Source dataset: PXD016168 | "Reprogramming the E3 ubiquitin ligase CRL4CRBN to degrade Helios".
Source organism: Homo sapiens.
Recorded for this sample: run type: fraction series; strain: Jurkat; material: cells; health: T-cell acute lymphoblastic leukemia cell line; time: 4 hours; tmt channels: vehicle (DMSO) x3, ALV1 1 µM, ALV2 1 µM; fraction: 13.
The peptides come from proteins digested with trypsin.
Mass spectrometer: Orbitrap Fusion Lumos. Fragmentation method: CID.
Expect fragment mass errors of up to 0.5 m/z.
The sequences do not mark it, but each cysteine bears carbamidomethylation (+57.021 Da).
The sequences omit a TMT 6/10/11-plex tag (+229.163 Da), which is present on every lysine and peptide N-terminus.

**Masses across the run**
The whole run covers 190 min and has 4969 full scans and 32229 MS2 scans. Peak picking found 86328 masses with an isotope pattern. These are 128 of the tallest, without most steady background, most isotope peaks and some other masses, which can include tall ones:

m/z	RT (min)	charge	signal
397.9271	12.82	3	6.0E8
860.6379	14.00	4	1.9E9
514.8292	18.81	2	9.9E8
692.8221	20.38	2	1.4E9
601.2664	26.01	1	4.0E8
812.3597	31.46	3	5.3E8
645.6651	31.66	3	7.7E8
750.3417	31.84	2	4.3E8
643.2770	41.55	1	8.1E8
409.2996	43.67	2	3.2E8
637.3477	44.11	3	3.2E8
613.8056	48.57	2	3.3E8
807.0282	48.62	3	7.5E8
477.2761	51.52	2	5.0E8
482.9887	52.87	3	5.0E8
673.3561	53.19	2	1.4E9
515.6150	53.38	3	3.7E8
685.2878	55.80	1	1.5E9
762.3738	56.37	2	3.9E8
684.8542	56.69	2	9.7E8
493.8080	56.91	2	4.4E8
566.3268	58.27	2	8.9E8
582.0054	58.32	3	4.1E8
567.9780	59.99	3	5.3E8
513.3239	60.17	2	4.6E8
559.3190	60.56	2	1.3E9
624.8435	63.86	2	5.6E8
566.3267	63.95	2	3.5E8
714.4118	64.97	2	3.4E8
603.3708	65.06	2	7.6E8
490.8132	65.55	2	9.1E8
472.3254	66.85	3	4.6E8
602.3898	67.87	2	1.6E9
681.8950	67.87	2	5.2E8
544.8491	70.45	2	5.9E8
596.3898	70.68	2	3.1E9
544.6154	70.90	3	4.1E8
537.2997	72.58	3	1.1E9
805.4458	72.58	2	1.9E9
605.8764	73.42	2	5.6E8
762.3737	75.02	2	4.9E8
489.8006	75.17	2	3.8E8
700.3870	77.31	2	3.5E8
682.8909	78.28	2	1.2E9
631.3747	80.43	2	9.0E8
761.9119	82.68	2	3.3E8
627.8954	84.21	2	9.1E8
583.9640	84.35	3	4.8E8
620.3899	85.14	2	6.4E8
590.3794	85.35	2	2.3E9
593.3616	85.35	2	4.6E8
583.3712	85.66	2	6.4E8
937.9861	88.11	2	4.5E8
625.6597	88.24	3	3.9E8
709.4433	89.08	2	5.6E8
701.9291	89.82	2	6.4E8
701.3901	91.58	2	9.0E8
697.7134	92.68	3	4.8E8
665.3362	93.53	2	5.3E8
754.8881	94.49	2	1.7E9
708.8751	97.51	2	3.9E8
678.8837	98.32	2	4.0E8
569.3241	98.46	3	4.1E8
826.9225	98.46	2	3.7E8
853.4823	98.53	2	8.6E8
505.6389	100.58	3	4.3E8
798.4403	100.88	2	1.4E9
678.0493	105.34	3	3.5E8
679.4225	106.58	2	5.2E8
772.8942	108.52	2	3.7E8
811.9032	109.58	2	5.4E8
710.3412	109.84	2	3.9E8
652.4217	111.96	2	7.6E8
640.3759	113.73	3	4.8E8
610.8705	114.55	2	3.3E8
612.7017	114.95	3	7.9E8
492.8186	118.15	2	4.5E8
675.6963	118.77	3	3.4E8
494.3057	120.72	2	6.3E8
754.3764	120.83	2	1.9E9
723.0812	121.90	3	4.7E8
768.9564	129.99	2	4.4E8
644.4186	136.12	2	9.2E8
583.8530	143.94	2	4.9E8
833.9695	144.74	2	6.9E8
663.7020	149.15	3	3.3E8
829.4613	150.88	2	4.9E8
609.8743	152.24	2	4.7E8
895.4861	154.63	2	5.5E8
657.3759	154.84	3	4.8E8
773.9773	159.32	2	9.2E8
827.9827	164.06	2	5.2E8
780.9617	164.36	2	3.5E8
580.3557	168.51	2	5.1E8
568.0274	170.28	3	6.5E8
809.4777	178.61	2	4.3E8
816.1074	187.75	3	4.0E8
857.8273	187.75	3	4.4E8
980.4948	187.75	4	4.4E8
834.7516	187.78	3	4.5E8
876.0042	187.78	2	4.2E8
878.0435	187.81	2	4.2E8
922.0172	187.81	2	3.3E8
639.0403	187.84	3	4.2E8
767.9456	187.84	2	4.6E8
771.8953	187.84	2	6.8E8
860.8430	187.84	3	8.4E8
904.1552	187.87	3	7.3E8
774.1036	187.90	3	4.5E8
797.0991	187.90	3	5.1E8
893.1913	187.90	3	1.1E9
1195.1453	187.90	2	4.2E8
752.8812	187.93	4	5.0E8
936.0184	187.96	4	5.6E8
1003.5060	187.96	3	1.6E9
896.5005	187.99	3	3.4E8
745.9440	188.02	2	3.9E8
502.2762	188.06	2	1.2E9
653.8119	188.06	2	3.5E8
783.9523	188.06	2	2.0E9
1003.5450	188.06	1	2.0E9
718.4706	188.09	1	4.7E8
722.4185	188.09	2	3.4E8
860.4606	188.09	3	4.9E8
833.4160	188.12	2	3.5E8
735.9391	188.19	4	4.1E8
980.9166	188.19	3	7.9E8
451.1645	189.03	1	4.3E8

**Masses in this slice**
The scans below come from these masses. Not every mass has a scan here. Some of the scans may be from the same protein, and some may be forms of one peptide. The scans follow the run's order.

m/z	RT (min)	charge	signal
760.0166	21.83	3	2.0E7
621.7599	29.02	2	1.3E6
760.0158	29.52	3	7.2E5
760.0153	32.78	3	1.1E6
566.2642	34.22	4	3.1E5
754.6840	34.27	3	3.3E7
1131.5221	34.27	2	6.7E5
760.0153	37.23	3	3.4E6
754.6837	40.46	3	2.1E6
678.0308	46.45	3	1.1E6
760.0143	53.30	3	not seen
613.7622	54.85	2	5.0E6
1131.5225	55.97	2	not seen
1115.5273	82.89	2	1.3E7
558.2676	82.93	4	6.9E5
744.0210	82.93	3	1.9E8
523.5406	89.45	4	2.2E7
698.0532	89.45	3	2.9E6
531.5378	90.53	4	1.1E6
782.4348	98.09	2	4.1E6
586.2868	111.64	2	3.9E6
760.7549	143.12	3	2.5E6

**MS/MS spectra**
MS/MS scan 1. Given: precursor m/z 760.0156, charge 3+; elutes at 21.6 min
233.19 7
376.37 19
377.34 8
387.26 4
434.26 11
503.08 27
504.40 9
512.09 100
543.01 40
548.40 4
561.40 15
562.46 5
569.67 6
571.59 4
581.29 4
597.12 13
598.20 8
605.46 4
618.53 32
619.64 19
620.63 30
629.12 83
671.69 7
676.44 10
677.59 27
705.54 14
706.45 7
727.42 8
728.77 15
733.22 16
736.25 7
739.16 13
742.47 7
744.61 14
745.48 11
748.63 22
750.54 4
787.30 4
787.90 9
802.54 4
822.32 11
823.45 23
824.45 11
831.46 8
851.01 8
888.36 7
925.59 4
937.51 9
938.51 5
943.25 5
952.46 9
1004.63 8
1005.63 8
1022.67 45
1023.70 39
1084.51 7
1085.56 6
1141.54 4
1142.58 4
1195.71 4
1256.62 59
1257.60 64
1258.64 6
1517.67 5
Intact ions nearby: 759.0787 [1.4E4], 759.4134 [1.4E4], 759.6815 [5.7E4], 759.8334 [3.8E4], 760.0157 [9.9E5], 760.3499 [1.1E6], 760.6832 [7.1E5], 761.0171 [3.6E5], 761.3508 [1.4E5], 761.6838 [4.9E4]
Candidates: {"M(diox)GGGGAMNM(ox)GDPYGSGGQK": "65%", "MGGGGAM(diox)NM(ox)GDPYGSGGQK": "20%"}
Annotation (first sequence): 376.37 y1+ +K, 504.40 y2+ +Q, 561.40 y3+ +G, 618.53 y4+ +G, 705.54 y5+ +S, 925.59 y7+ +YG, 1022.67 y8+ +P, 512.09 y8++, 569.67 y9++ +D, 671.69 y11++ +M(ox)G, 728.77 y12++ +N, 823.45 b7+, 937.51 b8+ +N, 1084.51 b9+ +M(ox), 543.01 b9++, 1141.54 b10+ +G, 571.59 b10++, 1256.62 b11+ +D, 629.12 b11++, 677.59 b12++ +P, 744.61 y6-H2O+, 1004.63 y8-H2O+, 706.45 y5+ M+1, 824.45 b7+ M+1, 938.51 b8+ M+1, 1085.56 b9+ M+1, 1142.58 b10+ M+1

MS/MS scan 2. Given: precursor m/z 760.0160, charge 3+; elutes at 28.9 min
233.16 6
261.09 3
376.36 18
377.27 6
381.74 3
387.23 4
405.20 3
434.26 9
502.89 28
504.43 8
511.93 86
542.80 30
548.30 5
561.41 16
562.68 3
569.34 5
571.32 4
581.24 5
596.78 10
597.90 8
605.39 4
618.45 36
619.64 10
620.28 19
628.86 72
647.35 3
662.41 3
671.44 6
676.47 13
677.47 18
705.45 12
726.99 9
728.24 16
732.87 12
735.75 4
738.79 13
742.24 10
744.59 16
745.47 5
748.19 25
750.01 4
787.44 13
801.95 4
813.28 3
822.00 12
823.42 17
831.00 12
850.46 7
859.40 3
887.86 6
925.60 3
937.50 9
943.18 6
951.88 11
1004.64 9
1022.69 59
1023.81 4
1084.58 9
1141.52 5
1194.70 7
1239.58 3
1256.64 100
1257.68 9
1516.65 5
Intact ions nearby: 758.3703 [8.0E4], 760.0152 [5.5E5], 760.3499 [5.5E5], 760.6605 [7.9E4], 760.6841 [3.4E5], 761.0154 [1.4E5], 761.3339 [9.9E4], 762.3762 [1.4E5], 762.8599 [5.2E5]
Candidates: {"M(ox)GGGGAM(diox)NMGDPYGSGGQK": "55%", "MGGGGAM(diox)NM(ox)GDPYGSGGQK": "20%", "M(ox)GGGGAMNM(diox)GDPYGSGGQK": "10%"}
Annotation (first sequence): 376.36 y1+ +K, 504.43 y2+ +Q, 561.41 y3+ +G, 618.45 y4+ +G, 705.45 y5+ +S, 381.74 y6++ +G, 925.60 y7+ +Y, 1022.69 y8+ +P, 511.93 y8++, 569.34 y9++ +D, 1194.70 y10+ +G, 801.95 y13++ +M(diox)NM, 434.26 b2+ +M(ox)G, 548.30 b4+ +GG, 605.39 b5+ +G, 676.47 b6+ +A, 1084.58 b9+ +M(diox)NM, 542.80 b9++, 1141.52 b10+ +G, 571.32 b10++, 1256.64 b11+ +D, 628.86 b11++, 677.47 b12++ +P, 1516.65 b13+ +Y, 787.44 b14++ +G, 831.00 b15++ +S, 859.40 b16++ +G, 887.86 b17++ +G, 744.59 y6-H2O+, 1004.64 y8-H2O+, 1239.58 b11-NH3+, 750.01 b13-H2O++, 822.00 b15-H2O++, 850.46 b16-H2O++, 951.88 b18++ or y18++, 619.64 y4+ M+1, 1023.81 y8+ M+1, 1257.68 b11+ M+1

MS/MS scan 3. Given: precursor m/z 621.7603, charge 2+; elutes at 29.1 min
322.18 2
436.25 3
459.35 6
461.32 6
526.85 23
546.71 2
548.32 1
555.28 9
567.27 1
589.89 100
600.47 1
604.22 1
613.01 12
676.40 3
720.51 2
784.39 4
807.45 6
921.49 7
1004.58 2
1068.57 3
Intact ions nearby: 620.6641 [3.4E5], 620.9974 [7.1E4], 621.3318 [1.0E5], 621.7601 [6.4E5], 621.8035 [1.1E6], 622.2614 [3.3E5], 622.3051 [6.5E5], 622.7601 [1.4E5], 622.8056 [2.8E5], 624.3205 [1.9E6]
Candidates: {"M(ox)GGGGAMNMGD": "90%"}
Annotation: 322.18 y3+ +MGD, 436.25 y4+ +N, 567.27 y5+ +M, 548.32 b4+, 676.40 b6+ +GA, 807.45 b7+ +M, 921.49 b8+ +N, 613.01 prec-H2O++

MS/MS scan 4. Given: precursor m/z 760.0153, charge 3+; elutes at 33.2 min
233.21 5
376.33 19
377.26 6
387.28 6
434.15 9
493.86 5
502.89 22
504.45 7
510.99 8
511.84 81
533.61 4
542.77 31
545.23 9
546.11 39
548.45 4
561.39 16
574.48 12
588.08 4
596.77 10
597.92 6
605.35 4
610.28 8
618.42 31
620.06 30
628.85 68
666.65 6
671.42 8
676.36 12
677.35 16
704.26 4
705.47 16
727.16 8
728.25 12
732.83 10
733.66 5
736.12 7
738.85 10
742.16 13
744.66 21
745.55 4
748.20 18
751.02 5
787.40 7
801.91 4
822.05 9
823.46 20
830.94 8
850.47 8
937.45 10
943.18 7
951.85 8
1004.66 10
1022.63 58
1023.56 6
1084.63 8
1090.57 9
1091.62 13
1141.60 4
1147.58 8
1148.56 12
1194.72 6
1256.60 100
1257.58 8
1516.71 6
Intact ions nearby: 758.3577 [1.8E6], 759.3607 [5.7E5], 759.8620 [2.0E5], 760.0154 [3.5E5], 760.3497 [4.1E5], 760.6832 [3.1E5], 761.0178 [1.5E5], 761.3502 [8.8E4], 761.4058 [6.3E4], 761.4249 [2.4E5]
Candidates: {"M(ox)GGGGAM(diox)NMGDPYGSGGQK": "45%", "M(ox)GGGGAMNM(diox)GDPYGSGGQK": "40%"}
Annotation (first sequence): 376.33 y1+ +K, 504.45 y2+ +Q, 561.39 y3+ +G, 618.42 y4+ +G, 705.47 y5+ +S, 1022.63 y8+ +PYG, 511.84 y8++, 1194.72 y10+ +GD, 801.91 y13++ +M(diox)NM, 377.26 b1+ +M(ox), 434.15 b2+ +G, 548.45 b4+ +GG, 605.35 b5+ +G, 676.36 b6+ +A, 1084.63 b9+ +M(diox)NM, 542.77 b9++, 1141.60 b10+ +G, 1256.60 b11+ +D, 628.85 b11++, 677.35 b12++ +P, 1516.71 b13+ +Y, 787.40 b14++ +G, 830.94 b15++ +S, 1004.66 y8-H2O+, 620.06 b11-H2O++, 822.05 b15-H2O++, 850.47 b16-H2O++, 1023.56 y8+ M+1, 1257.58 b11+ M+1

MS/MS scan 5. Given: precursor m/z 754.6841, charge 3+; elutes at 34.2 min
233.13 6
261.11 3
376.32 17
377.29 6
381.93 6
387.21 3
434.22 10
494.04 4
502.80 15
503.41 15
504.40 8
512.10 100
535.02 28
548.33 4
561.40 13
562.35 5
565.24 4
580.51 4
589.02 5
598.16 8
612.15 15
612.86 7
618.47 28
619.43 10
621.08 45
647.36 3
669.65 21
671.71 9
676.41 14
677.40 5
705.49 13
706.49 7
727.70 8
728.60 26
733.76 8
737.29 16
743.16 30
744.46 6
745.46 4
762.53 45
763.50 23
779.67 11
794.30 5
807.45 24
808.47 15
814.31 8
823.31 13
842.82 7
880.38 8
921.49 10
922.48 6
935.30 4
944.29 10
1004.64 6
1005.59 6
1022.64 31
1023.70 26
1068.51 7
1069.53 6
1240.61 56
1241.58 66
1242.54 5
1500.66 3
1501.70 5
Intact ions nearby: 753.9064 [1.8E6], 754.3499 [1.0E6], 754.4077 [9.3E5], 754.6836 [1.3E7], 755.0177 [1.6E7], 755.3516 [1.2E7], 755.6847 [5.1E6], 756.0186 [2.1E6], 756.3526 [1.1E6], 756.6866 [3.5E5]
Against scan 3, this peptide measures about 1019.52 Da heavier. Shared peaks include scan 3's b4+, b6+, b7+ and b8+.
Candidates: {"M(ox)GGGGAMNM(ox)GDPYGSGGQK": "95%"}
Annotation: 376.32 y1+ +K, 504.40 y2+ +Q, 561.40 y3+ +G, 618.47 y4+ +G, 705.49 y5+ +S, 762.53 y6+ +G, 381.93 y6++, 1022.64 y8+ +PY, 512.10 y8++, 598.16 y10++ +GD, 671.71 y11++ +M(ox), 728.60 y12++ +N, 377.29 b1+ +M(ox), 434.22 b2+ +G, 548.33 b4+ +GG, 676.41 b6+ +GA, 807.45 b7+ +M, 921.49 b8+ +N, 1068.51 b9+ +M(ox), 535.02 b9++, 1240.61 b11+ +GD, 621.08 b11++, 669.65 b12++ +P, 1500.66 b13+ +Y, 779.67 b14++ +G, 823.31 b15++ +S, 944.29 b18++ +GGQ, 744.46 y6-H2O+, 1004.64 y8-H2O+, 1005.59 y8-NH3+, 589.02 y10-H2O++, 562.35 y3+ M+1, 619.43 y4+ M+1, 677.40 b6+ M+1, 706.49 y5+ M+1, 763.50 y6+ M+1, 808.47 b7+ M+1, 922.48 b8+ M+1, 1069.53 b9+ M+1

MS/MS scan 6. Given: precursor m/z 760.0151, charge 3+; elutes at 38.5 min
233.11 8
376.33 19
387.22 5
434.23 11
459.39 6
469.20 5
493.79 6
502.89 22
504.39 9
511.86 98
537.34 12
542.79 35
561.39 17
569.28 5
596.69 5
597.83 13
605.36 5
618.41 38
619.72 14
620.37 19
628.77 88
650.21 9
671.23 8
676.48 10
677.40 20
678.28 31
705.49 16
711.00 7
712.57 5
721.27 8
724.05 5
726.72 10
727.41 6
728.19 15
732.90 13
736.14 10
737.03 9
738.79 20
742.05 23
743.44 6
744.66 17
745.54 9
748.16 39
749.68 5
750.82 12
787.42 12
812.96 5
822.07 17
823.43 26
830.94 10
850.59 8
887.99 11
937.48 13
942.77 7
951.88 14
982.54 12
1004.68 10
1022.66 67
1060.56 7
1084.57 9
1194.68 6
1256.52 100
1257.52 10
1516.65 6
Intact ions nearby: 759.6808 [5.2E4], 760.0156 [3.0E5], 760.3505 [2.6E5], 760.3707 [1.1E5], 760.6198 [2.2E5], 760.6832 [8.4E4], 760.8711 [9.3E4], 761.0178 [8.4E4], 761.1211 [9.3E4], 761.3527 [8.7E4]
Candidates: {"M(ox)GGGGAMNM(diox)GDPYGSGGQK": "40%", "M(ox)GGGGAM(diox)NMGDPYGSGGQK": "30%", "MGGGGAM(ox)NM(diox)GDPYGSGGQK": "15%"}
Annotation (first sequence): 376.33 y1+ +K, 504.39 y2+ +Q, 561.39 y3+ +G, 618.41 y4+ +G, 705.49 y5+ +S, 1022.66 y8+ +PYG, 511.86 y8++, 569.28 y9++ +D, 1194.68 y10+ +G, 597.83 y10++, 434.23 b2+ +M(ox)G, 605.36 b5+ +GGG, 676.48 b6+ +A, 1084.57 b9+ +MNM(diox), 542.79 b9++, 1256.52 b11+ +GD, 628.77 b11++, 677.40 b12++ +P, 1516.65 b13+ +Y, 787.42 b14++ +G, 830.94 b15++ +S, 887.99 b17++ +GG, 727.41 y12-H2O++, 619.72 b11-H2O++, 822.07 b15-H2O++, 850.59 b16-H2O++, 951.88 b18++ or y18++, 1257.52 b11+ M+1

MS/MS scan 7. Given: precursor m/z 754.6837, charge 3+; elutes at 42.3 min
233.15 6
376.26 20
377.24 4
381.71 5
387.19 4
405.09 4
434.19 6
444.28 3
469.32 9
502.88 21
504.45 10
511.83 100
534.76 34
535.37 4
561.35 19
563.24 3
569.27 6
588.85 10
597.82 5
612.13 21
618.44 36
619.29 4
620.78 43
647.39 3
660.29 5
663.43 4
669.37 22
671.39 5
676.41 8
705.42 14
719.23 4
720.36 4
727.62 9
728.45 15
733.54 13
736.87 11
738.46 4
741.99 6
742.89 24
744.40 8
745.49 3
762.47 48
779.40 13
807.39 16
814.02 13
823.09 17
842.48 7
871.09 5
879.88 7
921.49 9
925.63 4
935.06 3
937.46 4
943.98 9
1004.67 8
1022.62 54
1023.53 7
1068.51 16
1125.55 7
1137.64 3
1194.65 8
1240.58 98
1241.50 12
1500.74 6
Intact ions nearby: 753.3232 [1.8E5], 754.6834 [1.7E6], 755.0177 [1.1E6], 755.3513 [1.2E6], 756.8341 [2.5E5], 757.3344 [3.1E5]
Same precursor as scan 5, but 8 min later. Shared peaks include scan 5's y5+, y6+, y6++, y8+, y8++, y10++, y11++ and y12++.
Candidates: {"M(ox)GGGGAMNM(ox)GDPYGSGGQK": "55%", "MGGGGAM(ox)NM(ox)GDPYGSGGQK": "25%", "M(ox)GGGGAM(ox)NMGDPYGSGGQK": "15%"}
Annotation (first sequence): 376.26 y1+ +K, 504.45 y2+ +Q, 561.35 y3+ +G, 618.44 y4+ +G, 705.42 y5+ +S, 762.47 y6+ +G, 381.71 y6++, 925.63 y7+ +Y, 1022.62 y8+ +P, 511.83 y8++, 1137.64 y9+ +D, 569.27 y9++, 1194.65 y10+ +G, 597.82 y10++, 671.39 y11++ +M(ox), 728.45 y12++ +N, 434.19 b2+ +M(ox)G, 676.41 b6+, 807.39 b7+ +M, 921.49 b8+ +N, 1068.51 b9+ +M(ox), 534.76 b9++, 1125.55 b10+ +G, 563.24 b10++, 1240.58 b11+ +D, 620.78 b11++, 669.37 b12++ +P, 1500.74 b13+ +Y, 823.09 b15++ +GS, 879.88 b17++ +GG, 744.40 y6-H2O+, 1004.67 y8-H2O+, 588.85 y10-H2O++, 660.29 b12-H2O++, 741.99 b13-H2O++, 814.02 b15-H2O++, 842.48 b16-H2O++, 871.09 b17-H2O++, 779.40 b14++ or a7+, 619.29 y4+ M+1, 1023.53 y8+ M+1, 1241.50 b11+ M+1

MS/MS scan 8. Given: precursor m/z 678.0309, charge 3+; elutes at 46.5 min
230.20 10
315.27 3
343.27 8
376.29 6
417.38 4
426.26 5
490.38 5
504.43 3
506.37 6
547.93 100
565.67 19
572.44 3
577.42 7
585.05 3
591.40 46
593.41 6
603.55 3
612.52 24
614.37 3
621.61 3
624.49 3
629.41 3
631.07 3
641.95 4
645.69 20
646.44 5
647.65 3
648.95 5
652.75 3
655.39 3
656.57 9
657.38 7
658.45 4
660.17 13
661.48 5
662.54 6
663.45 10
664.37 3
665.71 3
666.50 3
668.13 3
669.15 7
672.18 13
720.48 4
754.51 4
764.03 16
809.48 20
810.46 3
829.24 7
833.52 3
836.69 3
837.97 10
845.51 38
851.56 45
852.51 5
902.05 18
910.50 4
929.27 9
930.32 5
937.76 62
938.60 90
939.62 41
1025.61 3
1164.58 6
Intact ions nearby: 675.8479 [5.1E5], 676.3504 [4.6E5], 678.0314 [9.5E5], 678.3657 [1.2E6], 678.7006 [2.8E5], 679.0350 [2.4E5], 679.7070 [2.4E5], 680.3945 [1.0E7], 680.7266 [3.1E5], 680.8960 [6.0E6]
Candidates: {"LYSSEESRPYTNK": "99%"}
Annotation: 376.29 y1+ +K, 490.38 y2+ +N, 591.40 y3+ +T, 754.51 y4+ +Y, 851.56 y5+ +P, 426.26 y5++, 547.93 y7++ +SR, 612.52 y8++ +E, 720.48 y10++ +SE, 764.03 y11++ +S, 845.51 y12++ +Y, 343.27 b1+ +L, 506.37 b2+ +Y, 593.41 b3+ +S, 809.48 b5+ +SE, 938.60 b6+ +E, 1025.61 b7+ +S, 833.52 y5-H2O+, 663.45 b4-NH3+, 1164.58 b8-NH3+, 315.27 a1+, 672.18 prec-H2O+++, 664.37 b4-NH3+ M+1, 810.46 b5+ M+1, 852.51 y5+ M+1, 939.62 b6+ M+1

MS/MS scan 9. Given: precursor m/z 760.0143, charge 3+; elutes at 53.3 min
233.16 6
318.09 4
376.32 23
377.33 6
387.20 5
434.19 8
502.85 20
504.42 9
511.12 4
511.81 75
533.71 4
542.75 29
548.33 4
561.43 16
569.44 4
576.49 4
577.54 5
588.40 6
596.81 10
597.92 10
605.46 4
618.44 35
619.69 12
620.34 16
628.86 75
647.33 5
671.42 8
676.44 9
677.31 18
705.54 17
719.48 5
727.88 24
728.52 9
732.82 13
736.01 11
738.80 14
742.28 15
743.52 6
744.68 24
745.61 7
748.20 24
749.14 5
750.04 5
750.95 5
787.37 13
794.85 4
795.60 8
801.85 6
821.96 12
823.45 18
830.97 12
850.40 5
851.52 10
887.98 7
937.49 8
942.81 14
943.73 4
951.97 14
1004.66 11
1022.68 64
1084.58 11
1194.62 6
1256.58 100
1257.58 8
Against scan 5, this peptide measures about 15.99 Da heavier. Recurring here: scan 5's b6+, y1+, y2+, y3+, y4+, y5+, y8+ and y8++. Shifted by that mass, divided by the ion's charge: scan 5's b9+ to 1084.58, b9++ to 542.75, b11+ to 1256.58, b11++ to 628.86, b12++ to 677.31.
Candidates: {"M(ox)GGGGAM(diox)NMGDPYGSGGQK": "65%", "M(diox)GGGGAMNM(ox)GDPYGSGGQK": "15%", "MGGGGAM(diox)NM(ox)GDPYGSGGQK": "5%"}
Annotation (first sequence): 376.32 y1+ +K, 504.42 y2+ +Q, 561.43 y3+ +G, 618.44 y4+ +G, 705.54 y5+ +S, 1022.68 y8+ +PYG, 511.81 y8++, 569.44 y9++ +D, 1194.62 y10+ +G, 801.85 y13++ +M(diox)NM, 434.19 b2+ +M(ox)G, 548.33 b4+ +GG, 605.46 b5+ +G, 676.44 b6+ +A, 1084.58 b9+ +M(diox)NM, 542.75 b9++, 1256.58 b11+ +GD, 628.86 b11++, 677.31 b12++ +P, 787.37 b14++ +YG, 830.97 b15++ +S, 887.98 b17++ +GG, 1004.66 y8-H2O+, 821.96 b15-H2O++, 850.40 b16-H2O++, 1257.58 b11+ M+1

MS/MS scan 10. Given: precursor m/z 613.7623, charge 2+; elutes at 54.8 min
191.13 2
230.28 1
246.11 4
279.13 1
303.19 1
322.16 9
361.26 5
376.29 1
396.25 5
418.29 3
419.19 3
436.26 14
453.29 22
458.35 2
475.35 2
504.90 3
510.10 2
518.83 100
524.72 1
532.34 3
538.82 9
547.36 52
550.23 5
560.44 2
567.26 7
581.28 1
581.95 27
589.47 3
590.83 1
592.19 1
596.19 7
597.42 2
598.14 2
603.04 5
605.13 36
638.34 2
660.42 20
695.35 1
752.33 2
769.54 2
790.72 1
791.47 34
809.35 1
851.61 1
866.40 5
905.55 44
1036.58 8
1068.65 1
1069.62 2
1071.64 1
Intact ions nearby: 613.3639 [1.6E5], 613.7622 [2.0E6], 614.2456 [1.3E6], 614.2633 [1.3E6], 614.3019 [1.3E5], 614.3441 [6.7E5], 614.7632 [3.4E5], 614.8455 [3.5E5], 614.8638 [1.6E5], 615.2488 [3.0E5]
Against scan 3, the neutral mass is about 16.00 Da lighter. Recurring here: that scan's y3+, y4+ and y5+. Shifted by that mass: that scan's b4+ to 532.34, b6+ to 660.42, b7+ to 791.47, b8+ to 905.55.
Candidates: {"MGGGGAMNMGD": "99%"}
Annotation: 191.13 y2+ +GD, 322.16 y3+ +M, 436.26 y4+ +N, 567.26 y5+ +M, 866.40 y10+, 361.26 b1+ +M, 418.29 b2+ +G, 475.35 b3+ +G, 532.34 b4+ +G, 589.47 b5+ +G, 660.42 b6+ +A, 791.47 b7+ +M, 905.55 b8+ +N, 1036.58 b9+ +M, 419.19 y4-NH3+, 550.23 y5-NH3+, 605.13 prec-H2O++

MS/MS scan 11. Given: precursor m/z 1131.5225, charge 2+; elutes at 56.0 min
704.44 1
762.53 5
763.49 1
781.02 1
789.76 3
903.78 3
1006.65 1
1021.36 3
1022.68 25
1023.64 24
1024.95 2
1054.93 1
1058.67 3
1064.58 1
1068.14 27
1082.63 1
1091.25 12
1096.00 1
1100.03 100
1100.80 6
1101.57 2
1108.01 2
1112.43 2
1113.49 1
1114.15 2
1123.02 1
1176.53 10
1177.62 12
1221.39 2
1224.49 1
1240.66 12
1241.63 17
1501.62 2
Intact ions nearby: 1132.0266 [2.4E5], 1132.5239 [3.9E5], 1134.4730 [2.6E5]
Candidates: {"M(ox)GGGGAM(ox)NMGDPYGSGGQK": "25%", "M(ox)GGGGAMNM(ox)GDPYGSGGQK": "20%", "MGGGGAM(ox)NM(ox)GDPYGSGGQK": "15%"}
Annotation (first sequence): 762.53 y6+, 1022.68 y8+ +PY, 1240.66 b11+, 1176.53 y10-H2O+, 1177.62 y10-NH3+, 763.49 y6+ M+1

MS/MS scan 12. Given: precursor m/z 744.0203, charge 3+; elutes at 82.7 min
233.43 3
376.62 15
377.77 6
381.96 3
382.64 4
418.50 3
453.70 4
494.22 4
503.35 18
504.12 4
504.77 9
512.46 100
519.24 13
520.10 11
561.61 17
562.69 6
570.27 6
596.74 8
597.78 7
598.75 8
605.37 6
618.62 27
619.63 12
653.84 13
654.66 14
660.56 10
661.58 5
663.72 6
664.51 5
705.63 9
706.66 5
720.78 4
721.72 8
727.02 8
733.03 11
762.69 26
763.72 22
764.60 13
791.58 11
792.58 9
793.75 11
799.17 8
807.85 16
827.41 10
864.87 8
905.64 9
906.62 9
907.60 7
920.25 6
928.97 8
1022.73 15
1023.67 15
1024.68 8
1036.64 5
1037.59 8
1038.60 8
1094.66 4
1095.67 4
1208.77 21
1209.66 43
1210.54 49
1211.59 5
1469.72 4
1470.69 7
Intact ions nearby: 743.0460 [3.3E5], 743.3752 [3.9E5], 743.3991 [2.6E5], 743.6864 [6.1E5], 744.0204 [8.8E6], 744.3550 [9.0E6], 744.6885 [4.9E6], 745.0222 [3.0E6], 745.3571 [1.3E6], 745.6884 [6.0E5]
Compared with scan 5, the neutral mass is about 31.99 Da lighter. Shared peaks include scan 5's y1+, y3+, y4+, y5+, y6+, y6++ and y8+. Moved by the same mass: that scan's b9+ to 1036.64, b11+ to 1208.77.
Candidates: {"MGGGGAMNMGDPYGSGGQK": "99%"}
Annotation: 376.62 y1+ +K, 561.61 y3+ +GQ, 618.62 y4+ +G, 705.63 y5+ +S, 762.69 y6+ +G, 381.96 y6++, 1022.73 y8+ +PY, 663.72 y11++ +MGD, 720.78 y12++ +N, 418.50 b2+ +MG, 660.56 b6+, 791.58 b7+ +M, 905.64 b8+ +N, 1036.64 b9+ +M, 1208.77 b11+ +GD, 654.66 y11-H2O++, 562.69 y3+ M+1, 619.63 y4+ M+1, 661.58 b6+ M+1, 706.66 y5+ M+1

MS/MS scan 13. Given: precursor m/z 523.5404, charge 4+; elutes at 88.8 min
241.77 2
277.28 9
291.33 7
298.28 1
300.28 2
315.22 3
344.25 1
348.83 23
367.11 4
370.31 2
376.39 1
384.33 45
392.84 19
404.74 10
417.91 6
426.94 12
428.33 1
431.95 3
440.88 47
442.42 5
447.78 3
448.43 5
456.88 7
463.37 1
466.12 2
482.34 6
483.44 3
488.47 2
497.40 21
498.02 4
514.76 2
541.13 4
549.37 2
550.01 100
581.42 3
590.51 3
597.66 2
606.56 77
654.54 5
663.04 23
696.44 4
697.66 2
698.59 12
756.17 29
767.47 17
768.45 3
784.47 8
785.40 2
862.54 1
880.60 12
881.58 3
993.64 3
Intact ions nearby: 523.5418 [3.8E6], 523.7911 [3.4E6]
Candidates: {"HDVDALLWQPHSSK": "99%"}
Annotation: 784.47 y5+, 392.84 y5++, 456.88 y6++ +Q, 550.01 y7++ +W, 606.56 y8++ +L, 404.74 y8+++, 663.04 y9++ +L, 698.59 y10++ +A, 756.17 y11++ +D, 482.34 b2+ +HD, 241.77 b2++, 581.42 b3+ +V, 291.33 b3++, 696.44 b4+ +D, 348.83 b4++, 767.47 b5+ +A, 384.33 b5++, 880.60 b6+ +L, 440.88 b6++, 993.64 b7+ +L, 497.40 b7++, 590.51 b8++ +W, 488.47 b7-H2O++, 768.45 b5+ M+1, 785.40 y5+ M+1, 881.58 b6+ M+1

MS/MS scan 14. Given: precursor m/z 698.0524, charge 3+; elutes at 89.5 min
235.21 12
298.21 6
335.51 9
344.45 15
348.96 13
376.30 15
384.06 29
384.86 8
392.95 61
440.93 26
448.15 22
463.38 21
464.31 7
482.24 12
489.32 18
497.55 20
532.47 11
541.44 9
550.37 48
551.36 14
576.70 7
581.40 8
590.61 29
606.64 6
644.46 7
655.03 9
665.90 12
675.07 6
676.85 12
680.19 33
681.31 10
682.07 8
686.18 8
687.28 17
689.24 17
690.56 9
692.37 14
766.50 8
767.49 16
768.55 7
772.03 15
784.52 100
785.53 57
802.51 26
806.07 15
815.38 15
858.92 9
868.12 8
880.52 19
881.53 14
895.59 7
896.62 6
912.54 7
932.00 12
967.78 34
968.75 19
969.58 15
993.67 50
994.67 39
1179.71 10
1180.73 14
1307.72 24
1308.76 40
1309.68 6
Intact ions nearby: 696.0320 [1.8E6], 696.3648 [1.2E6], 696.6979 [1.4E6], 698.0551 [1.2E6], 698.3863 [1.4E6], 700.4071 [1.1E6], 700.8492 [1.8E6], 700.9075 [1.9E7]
Candidates: {"HDVDALLWQPHSSK via the M+1 peak": "95%"}
Annotation: 376.30 y1+ +K, 463.38 y2+ +S, 550.37 y3+ +S, 344.45 y4++ +H, 784.52 y5+ +P, 392.95 y5++, 912.54 y6+ +Q, 606.64 y8++ +LW, 482.24 b2+ +HD, 581.40 b3+ +V, 348.96 b4++ +D, 880.52 b6+ +AL, 440.93 b6++, 993.67 b7+ +L, 497.55 b7++, 1179.71 b8+ +W, 590.61 b8++, 1307.72 b9+ +Q, 815.38 b12++ +PHS, 858.92 b13++ +S, 532.47 y3-H2O+, 766.50 y5-H2O+, 895.59 y6-NH3+, 767.49 b5+ or y5-NH3+, 551.36 y3+ M+1, 785.53 y5+ M+1, 994.67 b7+ M+1

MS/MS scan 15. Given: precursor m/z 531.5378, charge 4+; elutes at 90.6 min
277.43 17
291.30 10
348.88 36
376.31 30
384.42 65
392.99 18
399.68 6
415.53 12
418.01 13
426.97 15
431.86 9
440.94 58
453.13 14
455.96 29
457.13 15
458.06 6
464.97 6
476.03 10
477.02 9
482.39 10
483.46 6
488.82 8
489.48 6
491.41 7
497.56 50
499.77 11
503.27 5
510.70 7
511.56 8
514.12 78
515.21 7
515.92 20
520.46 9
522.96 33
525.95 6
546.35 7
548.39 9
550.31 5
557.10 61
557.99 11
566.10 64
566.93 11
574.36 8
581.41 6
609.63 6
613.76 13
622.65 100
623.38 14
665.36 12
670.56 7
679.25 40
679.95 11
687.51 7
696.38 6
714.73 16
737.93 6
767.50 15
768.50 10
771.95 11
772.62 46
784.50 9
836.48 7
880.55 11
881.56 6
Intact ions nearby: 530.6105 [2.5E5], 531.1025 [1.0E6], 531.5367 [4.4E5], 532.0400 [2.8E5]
Compared with scan 13, this peptide measures about 31.99 Da heavier. Recurring here: that scan's b4+, b4++, b5++, b6+, b6++, b7++, y5+ and y5++. Moved by the same mass, divided by the ion's charge: scan 13's y7++ to 566.10, y8++ to 622.65, y8+++ to 415.53, y9++ to 679.25, y10++ to 714.73.
Candidates: {"HDVDALLW(diox)QPHSSK": "90%"}
Annotation: 376.31 y1+ +K, 550.31 y3+ +SS, 687.51 y4+ +H, 784.50 y5+ +P, 392.99 y5++, 566.10 y7++ +W(diox)Q, 622.65 y8++ +L, 415.53 y8+++, 679.25 y9++ +L, 453.13 y9+++, 714.73 y10++ +A, 771.95 y11++ +D, 482.39 b2+ +HD, 581.41 b3+ +V, 291.30 b3++, 696.38 b4+ +D, 348.88 b4++, 384.42 b5++ +A, 880.55 b6+ +L, 440.94 b6++, 497.56 b7++ +L, 767.50 b5+ or y5-NH3+, 881.56 b6+ M+1

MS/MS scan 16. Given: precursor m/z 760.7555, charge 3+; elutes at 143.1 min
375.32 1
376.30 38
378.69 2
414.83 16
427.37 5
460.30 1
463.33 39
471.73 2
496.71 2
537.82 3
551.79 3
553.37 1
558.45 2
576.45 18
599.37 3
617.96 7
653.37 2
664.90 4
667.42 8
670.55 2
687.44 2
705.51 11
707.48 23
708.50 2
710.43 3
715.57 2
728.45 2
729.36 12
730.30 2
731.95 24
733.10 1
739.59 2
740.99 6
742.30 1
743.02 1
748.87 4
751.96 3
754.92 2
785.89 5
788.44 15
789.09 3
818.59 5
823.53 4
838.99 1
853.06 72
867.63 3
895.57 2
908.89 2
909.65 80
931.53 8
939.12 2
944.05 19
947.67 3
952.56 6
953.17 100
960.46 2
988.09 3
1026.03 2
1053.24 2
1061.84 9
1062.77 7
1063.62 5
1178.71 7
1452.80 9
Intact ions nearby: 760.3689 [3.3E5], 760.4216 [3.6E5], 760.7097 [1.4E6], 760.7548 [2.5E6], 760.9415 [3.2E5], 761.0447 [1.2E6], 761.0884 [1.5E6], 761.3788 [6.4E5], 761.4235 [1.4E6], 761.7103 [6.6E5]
Candidates: {"HPEAAQEIEVELELSK": "99%"}
Annotation: 376.30 y1+ +K, 463.33 y2+ +S, 576.45 y3+ +L, 705.51 y4+ +E, 818.59 y5+ +L, 947.67 y6+ +E, 617.96 b9++, 667.42 b10++ +V, 731.95 b11++ +E, 788.44 b12++ +L, 853.06 b13++ +E, 909.65 b14++ +L, 953.17 b15++ +S, 944.05 b15-H2O++, 707.48 a5+

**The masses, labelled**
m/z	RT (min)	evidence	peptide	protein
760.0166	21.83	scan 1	M(diox)GGGGAMNM(ox)GDPYGSGGQK (site uncertain)	SFPQ
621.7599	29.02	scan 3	M(ox)GGGGAMNMGD	SFPQ
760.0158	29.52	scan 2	M(ox)GGGGAM(diox)NMGDPYGSGGQK (site uncertain)	SFPQ
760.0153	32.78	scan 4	M(ox)GGGGAM(diox)NMGDPYGSGGQK (site uncertain)	SFPQ
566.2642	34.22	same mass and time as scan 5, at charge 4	M(ox)GGGGAMNM(ox)GDPYGSGGQK	SFPQ
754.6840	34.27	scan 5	M(ox)GGGGAMNM(ox)GDPYGSGGQK	SFPQ
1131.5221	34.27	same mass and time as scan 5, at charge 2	M(ox)GGGGAMNM(ox)GDPYGSGGQK	SFPQ
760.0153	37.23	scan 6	M(ox)GGGGAMNM(diox)GDPYGSGGQK (site uncertain)	SFPQ
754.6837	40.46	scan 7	M(ox)GGGGAMNM(ox)GDPYGSGGQK (site uncertain)	SFPQ
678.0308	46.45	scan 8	LYSSEESRPYTNK	CDK13
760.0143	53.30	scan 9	M(ox)GGGGAM(diox)NMGDPYGSGGQK (site uncertain)	SFPQ
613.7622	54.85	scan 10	MGGGGAMNMGD	SFPQ
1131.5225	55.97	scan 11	M(ox)GGGGAM(ox)NMGDPYGSGGQK (only a guess)	SFPQ, if the peptide is right
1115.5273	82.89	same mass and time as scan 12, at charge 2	MGGGGAMNMGDPYGSGGQK	SFPQ
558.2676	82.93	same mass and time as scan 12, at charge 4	MGGGGAMNMGDPYGSGGQK	SFPQ
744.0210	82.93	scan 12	MGGGGAMNMGDPYGSGGQK	SFPQ
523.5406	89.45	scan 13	HDVDALLWQPHSSK	NUDCD1
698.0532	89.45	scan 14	HDVDALLWQPHSSK via the M+1 peak	NUDCD1
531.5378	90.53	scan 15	HDVDALLW(diox)QPHSSK	NUDCD1
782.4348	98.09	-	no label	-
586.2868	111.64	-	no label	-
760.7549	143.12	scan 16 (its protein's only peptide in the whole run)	HPEAAQEIEVELELSK	KIFBP (rests on one peptide)

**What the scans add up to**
- Scans 1, 2, 3, 4, 5, 6, 7, 9, 10 and 12: 2 peptides of Splicing factor, proline- and glutamine-rich (SFPQ, P23246). These scans cover residues 612-630 of its 707 residues. Scan 11 may belong here too.